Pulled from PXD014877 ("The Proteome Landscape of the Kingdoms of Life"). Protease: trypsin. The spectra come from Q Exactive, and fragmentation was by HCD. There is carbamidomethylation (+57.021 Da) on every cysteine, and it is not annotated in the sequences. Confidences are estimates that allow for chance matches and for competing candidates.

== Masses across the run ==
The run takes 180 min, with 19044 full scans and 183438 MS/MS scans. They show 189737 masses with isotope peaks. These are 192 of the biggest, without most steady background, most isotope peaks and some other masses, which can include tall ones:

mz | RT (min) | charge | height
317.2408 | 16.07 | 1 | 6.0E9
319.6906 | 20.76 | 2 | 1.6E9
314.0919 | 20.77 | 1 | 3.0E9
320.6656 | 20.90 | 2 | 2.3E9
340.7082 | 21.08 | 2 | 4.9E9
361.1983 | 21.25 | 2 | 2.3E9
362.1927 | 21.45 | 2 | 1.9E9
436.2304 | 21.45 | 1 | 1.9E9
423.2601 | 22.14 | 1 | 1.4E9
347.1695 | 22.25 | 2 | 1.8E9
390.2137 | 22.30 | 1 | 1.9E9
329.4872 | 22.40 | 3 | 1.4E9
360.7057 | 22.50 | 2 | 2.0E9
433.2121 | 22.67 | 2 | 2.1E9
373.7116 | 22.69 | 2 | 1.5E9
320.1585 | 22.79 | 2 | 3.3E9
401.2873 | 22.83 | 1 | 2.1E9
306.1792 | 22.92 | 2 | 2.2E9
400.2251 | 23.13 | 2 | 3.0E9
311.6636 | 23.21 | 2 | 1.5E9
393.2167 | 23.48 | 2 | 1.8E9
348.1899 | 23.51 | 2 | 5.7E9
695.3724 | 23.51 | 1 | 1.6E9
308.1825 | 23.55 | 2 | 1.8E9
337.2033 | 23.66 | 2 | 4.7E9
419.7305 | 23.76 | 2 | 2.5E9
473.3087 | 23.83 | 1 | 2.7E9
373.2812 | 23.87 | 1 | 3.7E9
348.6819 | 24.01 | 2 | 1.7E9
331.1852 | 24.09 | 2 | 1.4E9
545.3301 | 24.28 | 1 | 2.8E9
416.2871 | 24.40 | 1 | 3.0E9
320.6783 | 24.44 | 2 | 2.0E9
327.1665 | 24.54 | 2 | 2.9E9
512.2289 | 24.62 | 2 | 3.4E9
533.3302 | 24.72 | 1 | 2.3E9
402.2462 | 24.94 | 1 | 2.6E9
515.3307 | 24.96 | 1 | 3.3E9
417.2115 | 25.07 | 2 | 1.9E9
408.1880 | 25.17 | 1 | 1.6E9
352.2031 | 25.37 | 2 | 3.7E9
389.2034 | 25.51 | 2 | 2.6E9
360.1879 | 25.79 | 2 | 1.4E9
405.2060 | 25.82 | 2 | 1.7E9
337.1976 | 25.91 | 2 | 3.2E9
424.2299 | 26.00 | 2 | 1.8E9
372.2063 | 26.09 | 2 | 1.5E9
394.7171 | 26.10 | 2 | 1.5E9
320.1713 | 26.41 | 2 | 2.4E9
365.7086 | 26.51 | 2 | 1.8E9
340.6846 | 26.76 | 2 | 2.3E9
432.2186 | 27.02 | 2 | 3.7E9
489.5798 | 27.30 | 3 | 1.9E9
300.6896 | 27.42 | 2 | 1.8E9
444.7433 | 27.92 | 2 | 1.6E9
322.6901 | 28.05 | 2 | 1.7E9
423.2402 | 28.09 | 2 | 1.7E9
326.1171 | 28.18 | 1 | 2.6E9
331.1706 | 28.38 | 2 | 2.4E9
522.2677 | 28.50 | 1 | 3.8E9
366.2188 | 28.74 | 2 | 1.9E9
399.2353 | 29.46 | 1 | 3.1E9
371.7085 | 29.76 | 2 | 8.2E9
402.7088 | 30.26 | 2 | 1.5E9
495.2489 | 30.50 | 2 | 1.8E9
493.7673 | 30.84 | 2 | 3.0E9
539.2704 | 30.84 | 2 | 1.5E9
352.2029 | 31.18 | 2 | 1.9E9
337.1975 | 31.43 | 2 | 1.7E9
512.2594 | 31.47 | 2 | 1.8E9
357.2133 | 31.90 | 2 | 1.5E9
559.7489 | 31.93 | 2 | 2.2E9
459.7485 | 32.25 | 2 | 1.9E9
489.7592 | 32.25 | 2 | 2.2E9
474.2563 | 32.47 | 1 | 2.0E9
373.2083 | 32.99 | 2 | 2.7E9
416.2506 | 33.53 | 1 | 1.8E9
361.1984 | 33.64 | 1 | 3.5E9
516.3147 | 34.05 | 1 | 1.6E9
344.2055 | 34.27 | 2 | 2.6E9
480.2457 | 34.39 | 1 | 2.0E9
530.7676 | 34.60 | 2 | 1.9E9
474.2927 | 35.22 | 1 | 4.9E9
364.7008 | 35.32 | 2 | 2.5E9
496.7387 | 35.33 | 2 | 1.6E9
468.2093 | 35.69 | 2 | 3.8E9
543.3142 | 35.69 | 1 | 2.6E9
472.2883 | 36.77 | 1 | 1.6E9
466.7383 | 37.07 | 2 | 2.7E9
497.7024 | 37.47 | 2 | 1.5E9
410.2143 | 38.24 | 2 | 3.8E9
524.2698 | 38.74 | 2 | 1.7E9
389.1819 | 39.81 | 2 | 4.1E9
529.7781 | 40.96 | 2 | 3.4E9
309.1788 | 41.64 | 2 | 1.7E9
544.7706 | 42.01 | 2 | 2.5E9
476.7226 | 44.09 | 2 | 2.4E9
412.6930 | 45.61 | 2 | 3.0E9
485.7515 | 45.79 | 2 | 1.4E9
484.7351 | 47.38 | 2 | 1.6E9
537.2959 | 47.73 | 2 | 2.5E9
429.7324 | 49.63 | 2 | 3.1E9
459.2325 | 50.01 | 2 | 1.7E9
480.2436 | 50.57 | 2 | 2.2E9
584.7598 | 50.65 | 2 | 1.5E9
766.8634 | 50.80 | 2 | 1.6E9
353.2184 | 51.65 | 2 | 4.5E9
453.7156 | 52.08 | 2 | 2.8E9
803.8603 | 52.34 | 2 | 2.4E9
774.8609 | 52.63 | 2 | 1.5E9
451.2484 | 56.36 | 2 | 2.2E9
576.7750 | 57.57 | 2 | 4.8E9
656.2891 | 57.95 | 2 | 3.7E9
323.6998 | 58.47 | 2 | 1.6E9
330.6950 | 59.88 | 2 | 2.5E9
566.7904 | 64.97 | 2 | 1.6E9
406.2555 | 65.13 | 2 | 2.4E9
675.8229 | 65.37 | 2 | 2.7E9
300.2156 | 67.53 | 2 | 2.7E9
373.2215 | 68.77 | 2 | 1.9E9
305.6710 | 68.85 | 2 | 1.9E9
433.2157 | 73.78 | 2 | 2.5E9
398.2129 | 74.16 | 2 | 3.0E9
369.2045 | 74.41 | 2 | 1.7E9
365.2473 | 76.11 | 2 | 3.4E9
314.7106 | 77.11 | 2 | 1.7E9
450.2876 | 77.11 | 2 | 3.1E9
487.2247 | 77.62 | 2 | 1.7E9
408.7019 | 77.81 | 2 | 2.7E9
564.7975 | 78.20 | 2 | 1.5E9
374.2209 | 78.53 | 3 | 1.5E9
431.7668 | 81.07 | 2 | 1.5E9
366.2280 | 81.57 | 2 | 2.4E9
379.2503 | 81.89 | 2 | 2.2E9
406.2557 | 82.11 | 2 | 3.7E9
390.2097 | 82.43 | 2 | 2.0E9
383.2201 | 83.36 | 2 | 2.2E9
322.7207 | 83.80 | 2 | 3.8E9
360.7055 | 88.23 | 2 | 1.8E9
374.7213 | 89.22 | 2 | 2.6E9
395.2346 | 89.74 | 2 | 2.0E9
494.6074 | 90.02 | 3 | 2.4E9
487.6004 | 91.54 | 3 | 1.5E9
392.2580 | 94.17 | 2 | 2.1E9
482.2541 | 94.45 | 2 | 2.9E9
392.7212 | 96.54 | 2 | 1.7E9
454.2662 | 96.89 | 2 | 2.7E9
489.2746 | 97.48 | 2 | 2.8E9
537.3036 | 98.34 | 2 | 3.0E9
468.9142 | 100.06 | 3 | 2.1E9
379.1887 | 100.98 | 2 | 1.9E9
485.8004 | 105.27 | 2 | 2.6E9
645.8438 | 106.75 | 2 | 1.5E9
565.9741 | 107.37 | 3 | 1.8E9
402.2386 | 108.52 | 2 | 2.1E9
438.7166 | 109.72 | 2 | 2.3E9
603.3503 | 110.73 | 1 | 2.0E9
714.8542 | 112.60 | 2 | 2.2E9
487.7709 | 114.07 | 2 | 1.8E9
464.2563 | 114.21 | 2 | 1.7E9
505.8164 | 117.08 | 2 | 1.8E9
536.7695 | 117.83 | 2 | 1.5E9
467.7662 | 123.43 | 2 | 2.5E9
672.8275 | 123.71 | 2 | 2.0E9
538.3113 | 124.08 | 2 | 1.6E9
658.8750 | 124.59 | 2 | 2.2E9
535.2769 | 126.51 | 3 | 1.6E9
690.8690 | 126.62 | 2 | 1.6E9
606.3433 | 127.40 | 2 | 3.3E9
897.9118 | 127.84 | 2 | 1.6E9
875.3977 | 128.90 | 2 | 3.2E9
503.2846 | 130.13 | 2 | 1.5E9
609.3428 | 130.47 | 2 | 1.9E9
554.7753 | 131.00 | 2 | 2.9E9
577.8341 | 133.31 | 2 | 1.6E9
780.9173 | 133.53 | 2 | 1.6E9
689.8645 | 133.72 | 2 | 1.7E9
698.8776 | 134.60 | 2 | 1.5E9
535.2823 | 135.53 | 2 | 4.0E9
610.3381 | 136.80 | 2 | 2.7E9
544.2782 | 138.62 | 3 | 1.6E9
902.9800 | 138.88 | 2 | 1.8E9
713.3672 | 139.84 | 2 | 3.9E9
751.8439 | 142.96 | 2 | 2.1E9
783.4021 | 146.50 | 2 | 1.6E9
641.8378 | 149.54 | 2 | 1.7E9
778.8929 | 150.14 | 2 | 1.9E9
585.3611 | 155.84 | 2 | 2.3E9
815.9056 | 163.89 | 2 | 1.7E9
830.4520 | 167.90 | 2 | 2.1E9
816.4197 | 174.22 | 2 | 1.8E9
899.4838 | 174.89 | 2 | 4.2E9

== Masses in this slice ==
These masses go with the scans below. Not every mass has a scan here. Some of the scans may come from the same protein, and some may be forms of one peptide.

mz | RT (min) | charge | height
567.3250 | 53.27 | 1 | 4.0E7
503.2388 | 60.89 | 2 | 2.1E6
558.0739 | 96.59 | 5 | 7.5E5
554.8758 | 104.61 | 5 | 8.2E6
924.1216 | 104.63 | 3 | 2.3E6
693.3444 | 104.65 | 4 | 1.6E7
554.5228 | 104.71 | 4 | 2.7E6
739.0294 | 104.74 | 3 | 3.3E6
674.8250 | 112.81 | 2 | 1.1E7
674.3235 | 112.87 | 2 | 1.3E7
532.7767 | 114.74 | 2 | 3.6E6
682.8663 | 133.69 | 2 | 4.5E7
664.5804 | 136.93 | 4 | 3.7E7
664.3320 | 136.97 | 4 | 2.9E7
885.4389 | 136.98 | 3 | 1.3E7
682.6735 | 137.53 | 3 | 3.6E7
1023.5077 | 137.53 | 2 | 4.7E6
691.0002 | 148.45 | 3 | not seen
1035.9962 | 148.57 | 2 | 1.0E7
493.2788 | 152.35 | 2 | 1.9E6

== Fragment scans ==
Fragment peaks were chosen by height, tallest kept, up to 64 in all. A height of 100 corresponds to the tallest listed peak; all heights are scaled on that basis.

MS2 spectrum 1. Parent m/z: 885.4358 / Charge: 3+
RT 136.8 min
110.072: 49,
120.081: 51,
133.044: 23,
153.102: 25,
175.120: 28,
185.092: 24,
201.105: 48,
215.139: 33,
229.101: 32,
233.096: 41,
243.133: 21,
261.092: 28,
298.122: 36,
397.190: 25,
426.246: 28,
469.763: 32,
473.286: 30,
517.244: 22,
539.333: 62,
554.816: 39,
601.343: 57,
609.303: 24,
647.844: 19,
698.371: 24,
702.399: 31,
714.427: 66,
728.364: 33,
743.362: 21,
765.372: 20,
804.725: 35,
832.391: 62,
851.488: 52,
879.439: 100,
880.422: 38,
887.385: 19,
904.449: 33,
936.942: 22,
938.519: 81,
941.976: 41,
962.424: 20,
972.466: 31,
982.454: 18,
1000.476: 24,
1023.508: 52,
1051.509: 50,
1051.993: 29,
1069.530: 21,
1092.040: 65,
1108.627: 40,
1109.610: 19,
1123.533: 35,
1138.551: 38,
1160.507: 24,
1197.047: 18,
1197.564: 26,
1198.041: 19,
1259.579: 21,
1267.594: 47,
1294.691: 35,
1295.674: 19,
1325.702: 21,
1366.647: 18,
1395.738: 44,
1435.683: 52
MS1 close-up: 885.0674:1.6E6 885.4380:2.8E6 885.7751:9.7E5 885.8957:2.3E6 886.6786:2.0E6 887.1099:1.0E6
Peptide: ELTQHYDLCVTGEGLSHLQALNR (near certain)
Labelled peaks:
  879.439 parent-H2O(3+)
  938.519 y8
  714.427 y6
  1092.040 y19(2+)
  601.343 y5
  851.488 y7
  1023.508 y18(2+)
  110.072 imm(H)
  1395.738 y13
  941.976 y17(2+)
  1108.627 y10
  554.816 y10(2+)
  1294.691 y12
  215.139 a2
  469.763 y8(2+)
  473.286 y4
  426.246 y7(2+)
  175.120 y1
  609.303 b5
  1000.476 b8
  698.371 y13(2+)
  1160.507 b9
  133.044 imm(C(cam))
  243.133 b2
  1259.579 b10
  962.424 b17-NH3(2+)
  647.844 y12(2+)
  887.385 b7

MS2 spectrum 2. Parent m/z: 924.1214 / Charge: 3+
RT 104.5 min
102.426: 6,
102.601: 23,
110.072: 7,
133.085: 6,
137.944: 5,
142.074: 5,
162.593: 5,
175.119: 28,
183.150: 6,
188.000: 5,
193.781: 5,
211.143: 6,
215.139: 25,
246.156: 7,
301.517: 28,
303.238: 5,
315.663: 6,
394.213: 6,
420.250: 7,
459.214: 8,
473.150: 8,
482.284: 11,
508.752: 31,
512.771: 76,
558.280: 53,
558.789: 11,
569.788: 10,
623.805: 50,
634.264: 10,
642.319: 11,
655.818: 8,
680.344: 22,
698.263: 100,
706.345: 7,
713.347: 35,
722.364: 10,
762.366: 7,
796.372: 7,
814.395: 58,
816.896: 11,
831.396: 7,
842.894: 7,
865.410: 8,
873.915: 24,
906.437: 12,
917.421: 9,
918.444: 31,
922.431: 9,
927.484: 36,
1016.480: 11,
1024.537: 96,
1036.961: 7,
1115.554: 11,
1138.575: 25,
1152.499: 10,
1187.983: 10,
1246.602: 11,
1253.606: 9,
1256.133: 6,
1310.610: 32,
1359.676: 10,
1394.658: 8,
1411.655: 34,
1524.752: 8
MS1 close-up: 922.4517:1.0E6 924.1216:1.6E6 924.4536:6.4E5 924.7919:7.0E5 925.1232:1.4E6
Peptide: EIQNASHHVVMITGDNPLTACHVAR (near certain)
Labelled peaks:
  1024.537 y9
  512.771 y9(2+)
  814.395 y7
  558.280 b10(2+)
  623.805 b11(2+)
  927.484 y8
  713.347 y6
  1411.655 y13
  1310.610 y12
  918.444 parent-NH3(3+)
  508.752 b9(2+)
  175.119 y1
  215.139 a2
  1138.575 y10
  873.915 b16(2+)
  680.344 b12(2+)
  1016.480 b9
  816.896 b15(2+)
  1115.554 b10
  482.284 y4
  642.319 y5
  1246.602 b11
  569.788 y10(2+)
  722.364 b13-NH3(2+)
  1359.676 b12
  917.421 b8
  922.431 b17(2+)
  1253.606 y11
  865.410 b16-NH3(2+)
  1394.658 y13-NH3
  655.818 y12(2+)
  459.214 b8(2+)
  1524.752 y14
  762.366 b7-H2O
  706.345 y13(2+)
  110.072 imm(H)
  246.156 y2
  211.143 internal PL
  183.150 internal PL-CO

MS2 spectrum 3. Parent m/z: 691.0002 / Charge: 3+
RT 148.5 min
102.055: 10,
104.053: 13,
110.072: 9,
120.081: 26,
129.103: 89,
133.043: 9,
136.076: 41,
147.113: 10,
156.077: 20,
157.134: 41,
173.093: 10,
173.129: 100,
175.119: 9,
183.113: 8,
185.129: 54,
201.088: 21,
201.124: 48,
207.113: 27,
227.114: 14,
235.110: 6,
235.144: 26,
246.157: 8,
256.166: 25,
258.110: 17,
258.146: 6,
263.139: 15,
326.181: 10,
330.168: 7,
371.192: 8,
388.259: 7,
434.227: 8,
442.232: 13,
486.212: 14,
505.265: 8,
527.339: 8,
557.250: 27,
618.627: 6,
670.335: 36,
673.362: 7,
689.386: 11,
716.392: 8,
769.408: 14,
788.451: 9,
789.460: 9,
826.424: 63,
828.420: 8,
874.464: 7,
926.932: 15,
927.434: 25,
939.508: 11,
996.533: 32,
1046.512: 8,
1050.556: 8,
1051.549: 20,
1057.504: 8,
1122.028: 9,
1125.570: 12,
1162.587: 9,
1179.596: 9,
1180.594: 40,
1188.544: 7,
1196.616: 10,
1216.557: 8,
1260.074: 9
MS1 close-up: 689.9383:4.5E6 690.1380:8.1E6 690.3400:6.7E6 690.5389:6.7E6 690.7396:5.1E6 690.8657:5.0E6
Peptide: SLGYVTLMCGDGTNDVGALK (very likely)
Labelled peaks:
  173.129 a2
  129.103 y1-H2O
  201.124 b2
  136.076 imm(Y)
  927.434 y18-NH3(2+)
  926.932 y18-H2O(2+)
  104.053 imm(M)
  147.113 y1
  133.043 imm(C(cam))
  183.113 b2-H2O
  1046.512 y11
  716.392 y7
  388.259 y4
  874.464 y9
  258.146 b3

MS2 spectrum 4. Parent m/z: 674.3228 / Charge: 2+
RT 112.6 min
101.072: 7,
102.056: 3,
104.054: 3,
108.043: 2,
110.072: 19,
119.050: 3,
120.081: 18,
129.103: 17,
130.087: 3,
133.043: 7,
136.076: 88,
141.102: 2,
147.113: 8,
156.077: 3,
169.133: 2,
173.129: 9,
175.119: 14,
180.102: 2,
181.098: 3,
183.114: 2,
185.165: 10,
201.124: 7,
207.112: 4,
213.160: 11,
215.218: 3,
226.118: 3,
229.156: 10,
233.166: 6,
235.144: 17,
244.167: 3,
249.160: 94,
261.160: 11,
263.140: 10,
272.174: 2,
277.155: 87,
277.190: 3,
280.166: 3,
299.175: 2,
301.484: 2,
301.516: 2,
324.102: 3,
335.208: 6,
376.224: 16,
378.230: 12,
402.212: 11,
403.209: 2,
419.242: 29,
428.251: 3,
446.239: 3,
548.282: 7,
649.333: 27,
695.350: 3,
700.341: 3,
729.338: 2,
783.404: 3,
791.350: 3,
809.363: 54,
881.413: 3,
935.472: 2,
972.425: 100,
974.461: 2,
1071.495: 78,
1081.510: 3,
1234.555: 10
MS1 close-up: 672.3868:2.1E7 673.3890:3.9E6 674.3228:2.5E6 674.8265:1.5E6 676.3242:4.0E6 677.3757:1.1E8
Peptide: LYVYCTEPFR (near certain)
Labelled peaks:
  972.425 y7
  249.160 a2
  136.076 imm(Y)
  277.155 b2
  1071.495 y8
  809.363 y6
  419.242 y3
  649.333 y5
  120.081 imm(F)
  235.144 internal YV-CO
  376.224 b3
  175.119 y1
  402.212 y3-NH3
  1234.555 y9
  263.140 internal YV
  548.282 y4
  133.043 imm(C(cam))
  324.102 internal YC
  102.056 imm(E)
  791.350 y6-H2O

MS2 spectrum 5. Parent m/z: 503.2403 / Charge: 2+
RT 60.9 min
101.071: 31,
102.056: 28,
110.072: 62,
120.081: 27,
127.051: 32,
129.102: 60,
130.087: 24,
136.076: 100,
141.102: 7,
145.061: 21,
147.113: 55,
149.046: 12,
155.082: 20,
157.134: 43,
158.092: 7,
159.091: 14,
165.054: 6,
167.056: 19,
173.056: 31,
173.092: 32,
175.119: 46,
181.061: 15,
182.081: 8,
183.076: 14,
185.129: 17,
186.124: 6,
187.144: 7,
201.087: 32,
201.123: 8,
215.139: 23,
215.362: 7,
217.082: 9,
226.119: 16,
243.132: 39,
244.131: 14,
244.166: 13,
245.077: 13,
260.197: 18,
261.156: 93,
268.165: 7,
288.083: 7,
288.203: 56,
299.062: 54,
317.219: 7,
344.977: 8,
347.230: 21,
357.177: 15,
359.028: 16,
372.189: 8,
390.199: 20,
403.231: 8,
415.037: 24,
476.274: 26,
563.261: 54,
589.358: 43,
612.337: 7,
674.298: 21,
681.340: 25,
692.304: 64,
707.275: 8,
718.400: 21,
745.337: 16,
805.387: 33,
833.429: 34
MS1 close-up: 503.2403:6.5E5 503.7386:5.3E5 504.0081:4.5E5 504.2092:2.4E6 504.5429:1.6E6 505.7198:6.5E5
Peptide: EALECDLR (very likely)
Labelled peaks:
  692.304 y5
  288.203 y2
  563.261 y4
  175.119 y1
  805.387 y6
  173.092 a2
  201.087 b2
  102.056 a1
  674.298 y5-H2O
  183.076 b2-H2O
  403.231 y3
  158.092 y1-NH3

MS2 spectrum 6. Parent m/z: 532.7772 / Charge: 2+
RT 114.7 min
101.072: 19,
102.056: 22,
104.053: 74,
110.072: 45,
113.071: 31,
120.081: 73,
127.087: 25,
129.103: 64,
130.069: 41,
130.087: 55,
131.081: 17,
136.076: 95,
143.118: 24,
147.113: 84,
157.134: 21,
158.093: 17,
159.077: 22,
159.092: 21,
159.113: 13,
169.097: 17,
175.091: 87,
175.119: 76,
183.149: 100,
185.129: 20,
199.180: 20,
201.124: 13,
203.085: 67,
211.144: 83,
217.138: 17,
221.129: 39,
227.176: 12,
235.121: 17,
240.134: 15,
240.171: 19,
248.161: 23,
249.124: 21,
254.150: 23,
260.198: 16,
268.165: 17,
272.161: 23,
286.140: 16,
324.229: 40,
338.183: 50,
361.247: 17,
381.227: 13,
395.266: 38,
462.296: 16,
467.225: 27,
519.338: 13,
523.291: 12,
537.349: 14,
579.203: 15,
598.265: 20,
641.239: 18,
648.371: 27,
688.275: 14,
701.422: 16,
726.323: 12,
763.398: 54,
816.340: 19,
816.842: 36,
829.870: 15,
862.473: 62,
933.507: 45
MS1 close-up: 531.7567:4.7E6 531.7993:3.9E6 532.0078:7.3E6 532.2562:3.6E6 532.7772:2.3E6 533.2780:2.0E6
Peptide: MAVDWTLTK (near certain)
Labelled peaks:
  175.091 a2
  147.113 y1
  104.053 imm(M)
  203.085 b2
  129.103 y1-H2O
  862.473 y7
  130.087 y1-NH3
  763.398 y6
  933.507 y8
  648.371 y5
  248.161 y2
  159.092 imm(W)
  361.247 y3
  286.140 internal AVD
  462.296 y4

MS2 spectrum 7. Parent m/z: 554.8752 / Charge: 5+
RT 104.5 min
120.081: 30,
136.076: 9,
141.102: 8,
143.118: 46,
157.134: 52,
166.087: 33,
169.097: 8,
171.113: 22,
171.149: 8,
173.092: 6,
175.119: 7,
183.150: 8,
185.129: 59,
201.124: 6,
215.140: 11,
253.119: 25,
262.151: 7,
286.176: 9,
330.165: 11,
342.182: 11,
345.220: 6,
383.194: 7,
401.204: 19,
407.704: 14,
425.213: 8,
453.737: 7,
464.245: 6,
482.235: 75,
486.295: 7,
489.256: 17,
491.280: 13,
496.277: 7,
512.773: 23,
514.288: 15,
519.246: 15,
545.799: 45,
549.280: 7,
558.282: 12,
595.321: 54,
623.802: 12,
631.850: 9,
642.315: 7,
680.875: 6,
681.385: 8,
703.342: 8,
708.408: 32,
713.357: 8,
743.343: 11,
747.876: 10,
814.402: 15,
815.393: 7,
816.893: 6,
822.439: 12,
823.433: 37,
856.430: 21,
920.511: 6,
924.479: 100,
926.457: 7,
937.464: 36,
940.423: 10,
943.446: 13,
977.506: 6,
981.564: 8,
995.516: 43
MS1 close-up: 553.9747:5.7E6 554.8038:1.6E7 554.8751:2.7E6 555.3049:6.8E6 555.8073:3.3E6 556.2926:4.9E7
Same neutral mass as scan 2, at another charge and at about the same time. The peaks in common include that scan's b10(2+), b11(2+), b15(2+), y1, y5, y6, y7 and y9(2+).
Peptide: EIQNASHHVVMITGDNPLTACHVAR (very likely)
Labelled peaks:
  512.773 y9(2+)
  814.402 y7
  407.704 y7(2+)
  558.282 b10(2+)
  623.802 b11(2+)
  342.182 y9(3+)
  215.140 a2
  713.357 y6
  549.280 b10-H2O(2+)
  642.315 y5
  175.119 y1
  464.245 y8(2+)
  345.220 y3
  816.893 b15(2+)

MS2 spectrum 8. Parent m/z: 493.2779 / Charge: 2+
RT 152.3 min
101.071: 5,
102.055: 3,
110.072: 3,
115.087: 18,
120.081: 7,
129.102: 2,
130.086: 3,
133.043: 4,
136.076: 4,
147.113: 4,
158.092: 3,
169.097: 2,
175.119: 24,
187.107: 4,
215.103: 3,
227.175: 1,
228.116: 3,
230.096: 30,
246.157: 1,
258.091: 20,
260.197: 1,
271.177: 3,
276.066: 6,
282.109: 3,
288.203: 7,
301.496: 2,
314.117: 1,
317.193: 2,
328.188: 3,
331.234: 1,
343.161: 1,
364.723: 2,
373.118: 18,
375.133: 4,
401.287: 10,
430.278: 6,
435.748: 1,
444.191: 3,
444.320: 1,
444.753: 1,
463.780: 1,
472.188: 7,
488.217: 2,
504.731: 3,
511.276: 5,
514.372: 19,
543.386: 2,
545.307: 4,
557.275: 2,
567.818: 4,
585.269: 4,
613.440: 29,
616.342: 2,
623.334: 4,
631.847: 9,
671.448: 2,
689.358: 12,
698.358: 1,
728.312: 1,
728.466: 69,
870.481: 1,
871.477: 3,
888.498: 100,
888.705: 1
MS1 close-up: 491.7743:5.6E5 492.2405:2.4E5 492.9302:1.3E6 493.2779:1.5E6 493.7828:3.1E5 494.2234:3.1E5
Peptide: PCDVLLLR (near certain)
Labelled peaks:
  888.498 y7
  728.466 y6
  230.096 a2
  613.440 y5
  175.119 y1
  258.091 b2
  514.372 y4
  373.118 b3
  401.287 y3
  288.203 y2
  472.188 b4
  276.066 internal CD
  133.043 imm(C(cam))
  187.107 internal DV-CO
  375.133 internal CDV
  585.269 b5
  871.477 y7-NH3
  215.103 internal DV
  271.177 y2-NH3
  158.092 y1-NH3
  444.191 a4
  328.188 internal DVL
  557.275 a5
  488.217 internal CDVL
  227.175 internal LL
  870.481 y7-H2O
  435.748 y7-H2O(2+)
  444.753 y7(2+)
  698.358 b6

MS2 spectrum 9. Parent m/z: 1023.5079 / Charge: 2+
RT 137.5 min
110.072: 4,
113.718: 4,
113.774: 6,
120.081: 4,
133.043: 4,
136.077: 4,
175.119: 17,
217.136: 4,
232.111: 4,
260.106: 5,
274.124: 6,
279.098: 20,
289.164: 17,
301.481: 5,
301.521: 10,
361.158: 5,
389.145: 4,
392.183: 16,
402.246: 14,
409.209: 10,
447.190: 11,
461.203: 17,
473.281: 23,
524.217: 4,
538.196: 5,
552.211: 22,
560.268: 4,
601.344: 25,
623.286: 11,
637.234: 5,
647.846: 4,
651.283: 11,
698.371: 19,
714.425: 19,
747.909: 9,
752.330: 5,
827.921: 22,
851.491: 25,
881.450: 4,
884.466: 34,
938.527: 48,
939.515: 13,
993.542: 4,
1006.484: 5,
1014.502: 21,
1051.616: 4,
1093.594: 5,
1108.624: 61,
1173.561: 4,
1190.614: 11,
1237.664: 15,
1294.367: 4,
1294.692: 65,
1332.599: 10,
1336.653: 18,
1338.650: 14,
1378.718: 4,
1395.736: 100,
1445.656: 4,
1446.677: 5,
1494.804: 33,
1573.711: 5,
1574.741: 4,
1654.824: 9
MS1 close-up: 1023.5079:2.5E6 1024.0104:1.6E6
Against scan 1, the neutral mass is about 608.28 Da lighter. Shared peaks include that scan's y6, y7, y8, y10, y12, y12(2+), y13 and y13(2+). Shifted by that mass: that scan's b7 to 279.098 (b2 here), b8 to 392.183 (b3 here), b9 to 552.211 (b4 here), b10 to 651.283 (b5 here).
Peptide: YDLCVTGEGLSHLQALNR (near certain)
Labelled peaks:
  1395.736 y13
  1294.692 y12
  1108.624 y10
  938.527 y8
  884.466 y16(2+)
  1494.804 y14
  851.491 y7
  601.344 y5
  473.281 y4
  552.211 b4
  827.921 y15(2+)
  1014.502 parent-H2O(2+)
  279.098 b2
  714.425 y6
  698.371 y13(2+)
  175.119 y1
  289.164 y2
  392.183 b3
  1237.664 y11
  402.246 y3
  651.283 b5
  623.286 a5
  1332.599 b12
  747.909 y14(2+)
  1654.824 y15
  274.124 internal LC
  1573.711 b14
  260.106 internal CV
  752.330 b6
  1051.616 y9
  1445.656 b13
  1378.718 y13-NH3
  232.111 internal CV-CO
  110.072 imm(H)
  136.077 imm(Y)
  133.043 imm(C(cam))
  647.846 y12(2+)
  524.217 a4

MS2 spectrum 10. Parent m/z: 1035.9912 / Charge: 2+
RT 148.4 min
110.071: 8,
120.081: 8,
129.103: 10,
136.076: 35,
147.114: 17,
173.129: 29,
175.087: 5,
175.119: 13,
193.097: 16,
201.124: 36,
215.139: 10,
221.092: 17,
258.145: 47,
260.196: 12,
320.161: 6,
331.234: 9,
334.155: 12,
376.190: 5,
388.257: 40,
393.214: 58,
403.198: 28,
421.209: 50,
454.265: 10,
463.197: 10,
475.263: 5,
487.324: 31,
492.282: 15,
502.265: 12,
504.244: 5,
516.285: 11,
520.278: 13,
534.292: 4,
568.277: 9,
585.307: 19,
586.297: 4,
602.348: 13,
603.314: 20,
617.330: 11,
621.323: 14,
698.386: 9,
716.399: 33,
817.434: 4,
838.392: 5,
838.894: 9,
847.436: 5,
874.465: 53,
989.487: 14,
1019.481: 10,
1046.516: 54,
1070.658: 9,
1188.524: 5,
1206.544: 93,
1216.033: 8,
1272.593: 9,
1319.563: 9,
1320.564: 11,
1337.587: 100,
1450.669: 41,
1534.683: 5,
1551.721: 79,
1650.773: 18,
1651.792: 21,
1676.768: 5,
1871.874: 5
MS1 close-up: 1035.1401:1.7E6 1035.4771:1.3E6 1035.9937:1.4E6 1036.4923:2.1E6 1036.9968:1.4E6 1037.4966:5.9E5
The same neutral mass as scan 3, at another charge and at about the same time. Shared peaks include scan 3's b2, b3, y1, y4, y7, y9 and y11.
Peptide: SLGYVTLMCGDGTNDVGALK (near certain)
Labelled peaks:
  1337.587 y13
  1206.544 y12
  1551.721 y15
  393.214 a4
  1046.516 y11
  874.465 y9
  421.209 b4
  258.145 b3
  1450.669 y14
  388.257 y4
  201.124 b2
  136.076 imm(Y)
  716.399 y7
  487.324 y5
  173.129 a2
  403.198 b4-H2O
  603.314 b6-H2O
  1650.773 y16
  147.114 y1
  221.092 internal GY
  193.097 internal GY-CO
  492.282 a5
  621.323 b6
  989.487 y10
  602.348 y6
  520.278 b5
  260.196 y2
  502.265 b5-H2O
  1320.564 y13-NH3
  129.103 y1-H2O
  215.139 internal TL
  698.386 y7-H2O
  331.234 y3
  1319.563 y13-H2O
  320.161 internal GYV
  847.436 b8-H2O
  1188.524 y12-H2O
  1534.683 y15-NH3
  817.434 y8

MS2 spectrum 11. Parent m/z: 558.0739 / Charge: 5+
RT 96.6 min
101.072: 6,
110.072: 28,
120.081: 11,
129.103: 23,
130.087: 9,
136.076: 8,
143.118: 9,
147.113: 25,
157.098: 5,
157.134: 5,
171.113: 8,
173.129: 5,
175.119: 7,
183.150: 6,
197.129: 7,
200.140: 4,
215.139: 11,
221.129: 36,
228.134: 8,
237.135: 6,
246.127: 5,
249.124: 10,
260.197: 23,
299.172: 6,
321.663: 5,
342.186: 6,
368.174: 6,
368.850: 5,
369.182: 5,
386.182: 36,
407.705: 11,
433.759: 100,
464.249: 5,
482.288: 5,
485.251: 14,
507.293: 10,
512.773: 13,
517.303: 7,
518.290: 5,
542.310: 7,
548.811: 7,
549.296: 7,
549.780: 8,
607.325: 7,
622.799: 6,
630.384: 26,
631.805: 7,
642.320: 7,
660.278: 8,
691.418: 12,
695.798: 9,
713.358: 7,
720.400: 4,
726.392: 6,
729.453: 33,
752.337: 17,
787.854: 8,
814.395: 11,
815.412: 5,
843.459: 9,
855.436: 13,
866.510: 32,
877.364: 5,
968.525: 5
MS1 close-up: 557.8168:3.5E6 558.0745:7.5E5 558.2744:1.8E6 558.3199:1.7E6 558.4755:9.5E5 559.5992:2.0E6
Against scan 2, this peptide measures about 15.99 Da heavier. The peaks in common include that scan's y1, y4, y5, y6, y7 and y9(2+). Moved by the same mass, divided by the ion's charge: that scan's b11(2+) to 631.805.
Peptide: EIQNASHHVVM[+15.9949]ITGDNPLTACHVAR (very likely)
Labelled peaks:
  110.072 imm(H)
  512.773 y9(2+)
  814.395 y7
  215.139 a2
  407.705 y7(2+)
  549.780 b10-NH3(2+)
  175.119 y1
  642.320 y5
  631.805 b11(2+)
  713.358 y6
  342.186 y9(3+)
  622.799 b11-H2O(2+)
  101.072 imm(Q)
  464.249 y8(2+)
  321.663 y5(2+)
  482.288 y4
Looks chimeric with: TFHVLQELK [z=2] - y1 147.113, b2 249.124, y2 260.197, b3 386.182, b4 485.251, y4 517.303, y5 630.384, y6 729.453, b7 855.436, y7 866.510, b8 968.525

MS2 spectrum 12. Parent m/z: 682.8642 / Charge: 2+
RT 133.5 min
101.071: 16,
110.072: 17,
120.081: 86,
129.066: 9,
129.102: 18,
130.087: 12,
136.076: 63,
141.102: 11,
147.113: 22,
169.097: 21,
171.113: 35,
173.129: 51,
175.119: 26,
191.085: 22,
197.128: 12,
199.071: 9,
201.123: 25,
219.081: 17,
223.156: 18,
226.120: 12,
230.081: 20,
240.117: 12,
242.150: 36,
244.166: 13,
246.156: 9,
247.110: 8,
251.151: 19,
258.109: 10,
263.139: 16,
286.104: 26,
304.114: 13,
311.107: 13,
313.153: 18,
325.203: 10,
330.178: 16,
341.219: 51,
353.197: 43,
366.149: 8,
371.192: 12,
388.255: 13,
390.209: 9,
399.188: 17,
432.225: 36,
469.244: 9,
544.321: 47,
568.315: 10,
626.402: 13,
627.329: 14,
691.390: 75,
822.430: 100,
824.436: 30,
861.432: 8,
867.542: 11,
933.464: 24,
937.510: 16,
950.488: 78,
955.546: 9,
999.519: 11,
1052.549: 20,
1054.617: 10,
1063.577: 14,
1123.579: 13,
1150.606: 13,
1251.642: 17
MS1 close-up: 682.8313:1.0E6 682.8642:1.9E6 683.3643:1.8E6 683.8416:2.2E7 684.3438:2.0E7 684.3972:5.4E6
Peptide: IGAADLCYIAAVK (near certain)
Labelled peaks:
  136.076 imm(Y)
  242.150 b3
  171.113 b2
  824.436 y7
  147.113 y1
  1052.549 y9
  129.102 y1-H2O
  1251.642 y12
  388.255 y4
  1123.579 y10
  130.087 y1-NH3

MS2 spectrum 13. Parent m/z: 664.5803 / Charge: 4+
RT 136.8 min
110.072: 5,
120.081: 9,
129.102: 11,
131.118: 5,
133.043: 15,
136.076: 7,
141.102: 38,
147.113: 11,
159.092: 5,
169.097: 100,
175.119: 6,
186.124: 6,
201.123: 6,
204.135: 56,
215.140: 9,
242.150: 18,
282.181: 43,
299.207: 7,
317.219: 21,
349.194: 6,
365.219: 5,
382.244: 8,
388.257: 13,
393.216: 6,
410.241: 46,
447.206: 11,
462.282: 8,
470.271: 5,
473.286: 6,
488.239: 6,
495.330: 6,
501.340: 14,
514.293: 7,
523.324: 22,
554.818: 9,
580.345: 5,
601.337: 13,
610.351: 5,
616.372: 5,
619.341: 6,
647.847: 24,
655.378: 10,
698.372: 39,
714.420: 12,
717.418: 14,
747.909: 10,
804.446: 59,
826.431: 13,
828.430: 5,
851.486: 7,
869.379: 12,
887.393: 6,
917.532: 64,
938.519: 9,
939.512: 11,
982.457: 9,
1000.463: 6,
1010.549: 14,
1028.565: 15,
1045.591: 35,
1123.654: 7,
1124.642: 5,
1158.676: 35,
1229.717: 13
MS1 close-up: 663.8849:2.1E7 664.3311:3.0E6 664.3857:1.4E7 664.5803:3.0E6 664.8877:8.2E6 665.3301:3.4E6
Peptide: ELTQHYDLCVTGEGLSHLQALNR at M+1 (near certain)
Labelled peaks:
  698.372 y13(2+)
  647.847 y12(2+)
  133.043 imm(C(cam))
  601.337 y5
  869.379 b7-H2O
  714.420 y6
  747.909 y14(2+)
  554.818 y10(2+)
  215.140 a2
  938.519 y8
  982.457 b8-H2O
  136.076 imm(Y)
  851.486 y7
  619.341 y11(2+)
  175.119 y1
  887.393 b7
  1000.463 b8
  473.286 y4
  110.072 imm(H)

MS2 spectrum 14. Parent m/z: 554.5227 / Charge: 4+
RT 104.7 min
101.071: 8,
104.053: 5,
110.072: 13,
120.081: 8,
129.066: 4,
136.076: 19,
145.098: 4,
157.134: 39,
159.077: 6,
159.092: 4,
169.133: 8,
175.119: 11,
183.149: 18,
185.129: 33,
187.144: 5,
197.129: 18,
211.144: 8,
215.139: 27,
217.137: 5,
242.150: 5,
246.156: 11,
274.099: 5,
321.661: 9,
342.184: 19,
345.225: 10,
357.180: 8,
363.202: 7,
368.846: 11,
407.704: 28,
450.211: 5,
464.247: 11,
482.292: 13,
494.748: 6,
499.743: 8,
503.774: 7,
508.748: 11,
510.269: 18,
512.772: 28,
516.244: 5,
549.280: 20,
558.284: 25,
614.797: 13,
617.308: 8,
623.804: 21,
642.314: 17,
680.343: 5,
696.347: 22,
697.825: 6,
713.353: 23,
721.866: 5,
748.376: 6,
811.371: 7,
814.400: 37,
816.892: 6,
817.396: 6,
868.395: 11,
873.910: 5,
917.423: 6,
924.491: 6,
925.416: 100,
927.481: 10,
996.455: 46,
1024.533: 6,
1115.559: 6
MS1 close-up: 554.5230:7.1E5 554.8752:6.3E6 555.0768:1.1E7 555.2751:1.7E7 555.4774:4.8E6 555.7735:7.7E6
Relative to scan 7, this peptide measures about 555.28 Da lighter. Shared peaks include scan 7's y3, y5, y6, y7, y7(2+), y8(2+), y9(2+) and y9(3+).
Peptide: SHHVVMITGDNPLTACHVAR (very likely)
Labelled peaks:
  814.400 y7
  407.704 y7(2+)
  512.772 y9(2+)
  713.353 y6
  342.184 y9(3+)
  642.314 y5
  110.072 imm(H)
  246.156 y2
  464.247 y8(2+)
  175.119 y1
  345.225 y3
  927.481 y8
  321.661 y5(2+)
  357.180 y6(2+)
  1024.533 y9
  697.825 y13-NH3(2+)
  104.053 imm(M)

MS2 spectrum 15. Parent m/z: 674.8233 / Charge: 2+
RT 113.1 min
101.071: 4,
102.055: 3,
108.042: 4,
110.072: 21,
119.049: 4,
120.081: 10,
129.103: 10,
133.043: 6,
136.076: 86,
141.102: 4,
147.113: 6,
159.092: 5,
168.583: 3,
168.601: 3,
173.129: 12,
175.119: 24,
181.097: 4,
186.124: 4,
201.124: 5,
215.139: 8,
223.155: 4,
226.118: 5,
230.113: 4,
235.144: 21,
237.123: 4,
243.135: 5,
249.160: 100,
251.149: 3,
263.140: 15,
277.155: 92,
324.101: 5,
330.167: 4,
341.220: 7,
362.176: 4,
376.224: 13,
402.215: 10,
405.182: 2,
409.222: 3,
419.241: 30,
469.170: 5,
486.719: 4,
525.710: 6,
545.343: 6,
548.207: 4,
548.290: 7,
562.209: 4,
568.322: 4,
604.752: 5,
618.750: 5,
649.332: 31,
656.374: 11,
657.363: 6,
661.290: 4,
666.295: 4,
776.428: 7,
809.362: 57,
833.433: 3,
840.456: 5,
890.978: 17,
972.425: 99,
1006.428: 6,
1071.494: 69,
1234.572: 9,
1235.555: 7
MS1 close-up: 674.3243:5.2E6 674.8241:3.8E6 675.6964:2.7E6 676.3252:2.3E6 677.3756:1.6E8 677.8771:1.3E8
Peptide: LYVYCTEPFR at M+1 (near certain)
Labelled peaks:
  249.160 a2
  972.425 y7
  277.155 b2
  136.076 imm(Y)
  1071.494 y8
  809.362 y6
  649.332 y5
  419.241 y3
  175.119 y1
  235.144 internal YV-CO
  263.140 internal YV
  376.224 b3
  402.215 y3-NH3
  120.081 imm(F)
  548.290 y4
  133.043 imm(C(cam))
  324.101 internal YC
  486.719 y7(2+)
  102.055 imm(E)
  405.182 y6(2+)

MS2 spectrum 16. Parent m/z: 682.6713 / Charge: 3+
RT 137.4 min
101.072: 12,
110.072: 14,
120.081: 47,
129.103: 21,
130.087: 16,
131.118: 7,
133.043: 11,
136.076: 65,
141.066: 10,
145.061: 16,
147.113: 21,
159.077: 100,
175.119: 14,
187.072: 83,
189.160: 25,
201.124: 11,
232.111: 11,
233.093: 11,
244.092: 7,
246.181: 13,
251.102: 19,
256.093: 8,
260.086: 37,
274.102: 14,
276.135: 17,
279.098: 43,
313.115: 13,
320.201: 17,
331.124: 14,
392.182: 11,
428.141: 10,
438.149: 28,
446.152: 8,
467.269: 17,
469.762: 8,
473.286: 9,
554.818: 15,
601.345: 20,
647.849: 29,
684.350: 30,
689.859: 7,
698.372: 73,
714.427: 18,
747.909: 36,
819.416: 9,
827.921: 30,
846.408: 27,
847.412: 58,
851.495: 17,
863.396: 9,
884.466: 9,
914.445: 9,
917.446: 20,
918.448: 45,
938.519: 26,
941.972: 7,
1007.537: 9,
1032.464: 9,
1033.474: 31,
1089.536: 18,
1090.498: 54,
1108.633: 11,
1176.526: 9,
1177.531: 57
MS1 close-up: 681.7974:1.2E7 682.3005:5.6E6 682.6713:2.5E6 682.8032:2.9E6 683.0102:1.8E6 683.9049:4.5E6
Same neutral mass as scan 9, in a different charge state and at about the same time. Shared peaks include scan 9's y7, y8, y10, y12(2+), y13(2+), y14(2+), y15(2+) and y16(2+).
Peptide: YDLCVTGEGLSHLQALNR (near certain)
Labelled peaks:
  159.077 internal TG
  187.072 internal GE
  698.372 y13(2+)
  136.076 imm(Y)
  1177.531 b11-H2O
  1090.498 b10-H2O
  279.098 b2
  747.909 y14(2+)
  827.921 y15(2+)
  647.849 y12(2+)
  938.519 y8
  601.345 y5
  251.102 a2
  714.427 y6
  851.495 y7
  554.818 y10(2+)
  110.072 imm(H)
  175.119 y1
  101.072 imm(Q)
  133.043 imm(C(cam))
  201.124 internal VT
  1108.633 y10
  392.182 b3
  141.066 internal TG-H2O
  473.286 y4
  819.416 y15-NH3(2+)
  884.466 y16(2+)
  469.762 y8(2+)
  941.972 y17(2+)
  244.092 internal GEG
  689.859 y13-NH3(2+)

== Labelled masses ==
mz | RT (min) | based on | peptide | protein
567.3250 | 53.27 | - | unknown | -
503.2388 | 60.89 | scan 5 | EALECDLR | ATP13A1
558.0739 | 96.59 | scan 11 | EIQNASHHVVM[+15.9949]ITGDNPLTACHVAR | ATP13A1
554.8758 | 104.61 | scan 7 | EIQNASHHVVMITGDNPLTACHVAR | ATP13A1
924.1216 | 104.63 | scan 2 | EIQNASHHVVMITGDNPLTACHVAR | ATP13A1
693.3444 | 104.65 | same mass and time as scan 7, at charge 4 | EIQNASHHVVMITGDNPLTACHVAR | ATP13A1
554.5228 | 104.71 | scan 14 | SHHVVMITGDNPLTACHVAR | ATP13A1
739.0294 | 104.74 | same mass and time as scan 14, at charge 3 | SHHVVMITGDNPLTACHVAR | ATP13A1
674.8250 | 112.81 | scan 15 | LYVYCTEPFR at M+1 | ATP13A1
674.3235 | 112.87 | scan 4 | LYVYCTEPFR | ATP13A1
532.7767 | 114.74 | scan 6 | MAVDWTLTK | ATP13A1
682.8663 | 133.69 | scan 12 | IGAADLCYIAAVK | ATP13A1
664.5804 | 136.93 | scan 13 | ELTQHYDLCVTGEGLSHLQALNR at M+1 | ATP13A1
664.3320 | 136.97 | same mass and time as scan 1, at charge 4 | ELTQHYDLCVTGEGLSHLQALNR | ATP13A1
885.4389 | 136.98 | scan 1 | ELTQHYDLCVTGEGLSHLQALNR | ATP13A1
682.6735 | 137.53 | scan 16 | YDLCVTGEGLSHLQALNR | ATP13A1
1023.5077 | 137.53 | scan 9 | YDLCVTGEGLSHLQALNR | ATP13A1
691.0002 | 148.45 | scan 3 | SLGYVTLMCGDGTNDVGALK | ATP13A1
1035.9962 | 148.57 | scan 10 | SLGYVTLMCGDGTNDVGALK | ATP13A1
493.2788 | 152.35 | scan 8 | PCDVLLLR | ATP13A1

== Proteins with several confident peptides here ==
- Scans 1, 2, 3, 4, 5, 6, 7, 8, 9, 10, 11, 12, 13, 14, 15 and 16: 10 peptides of Endoplasmic reticulum transmembrane helix translocase (ATP13A1, A0A8V0XGA8). These scans cover residues 378-385, 554-563, 639-647, 685-697, 750-757, 778-802, 845-867 and 897-916 of its 1259 residues.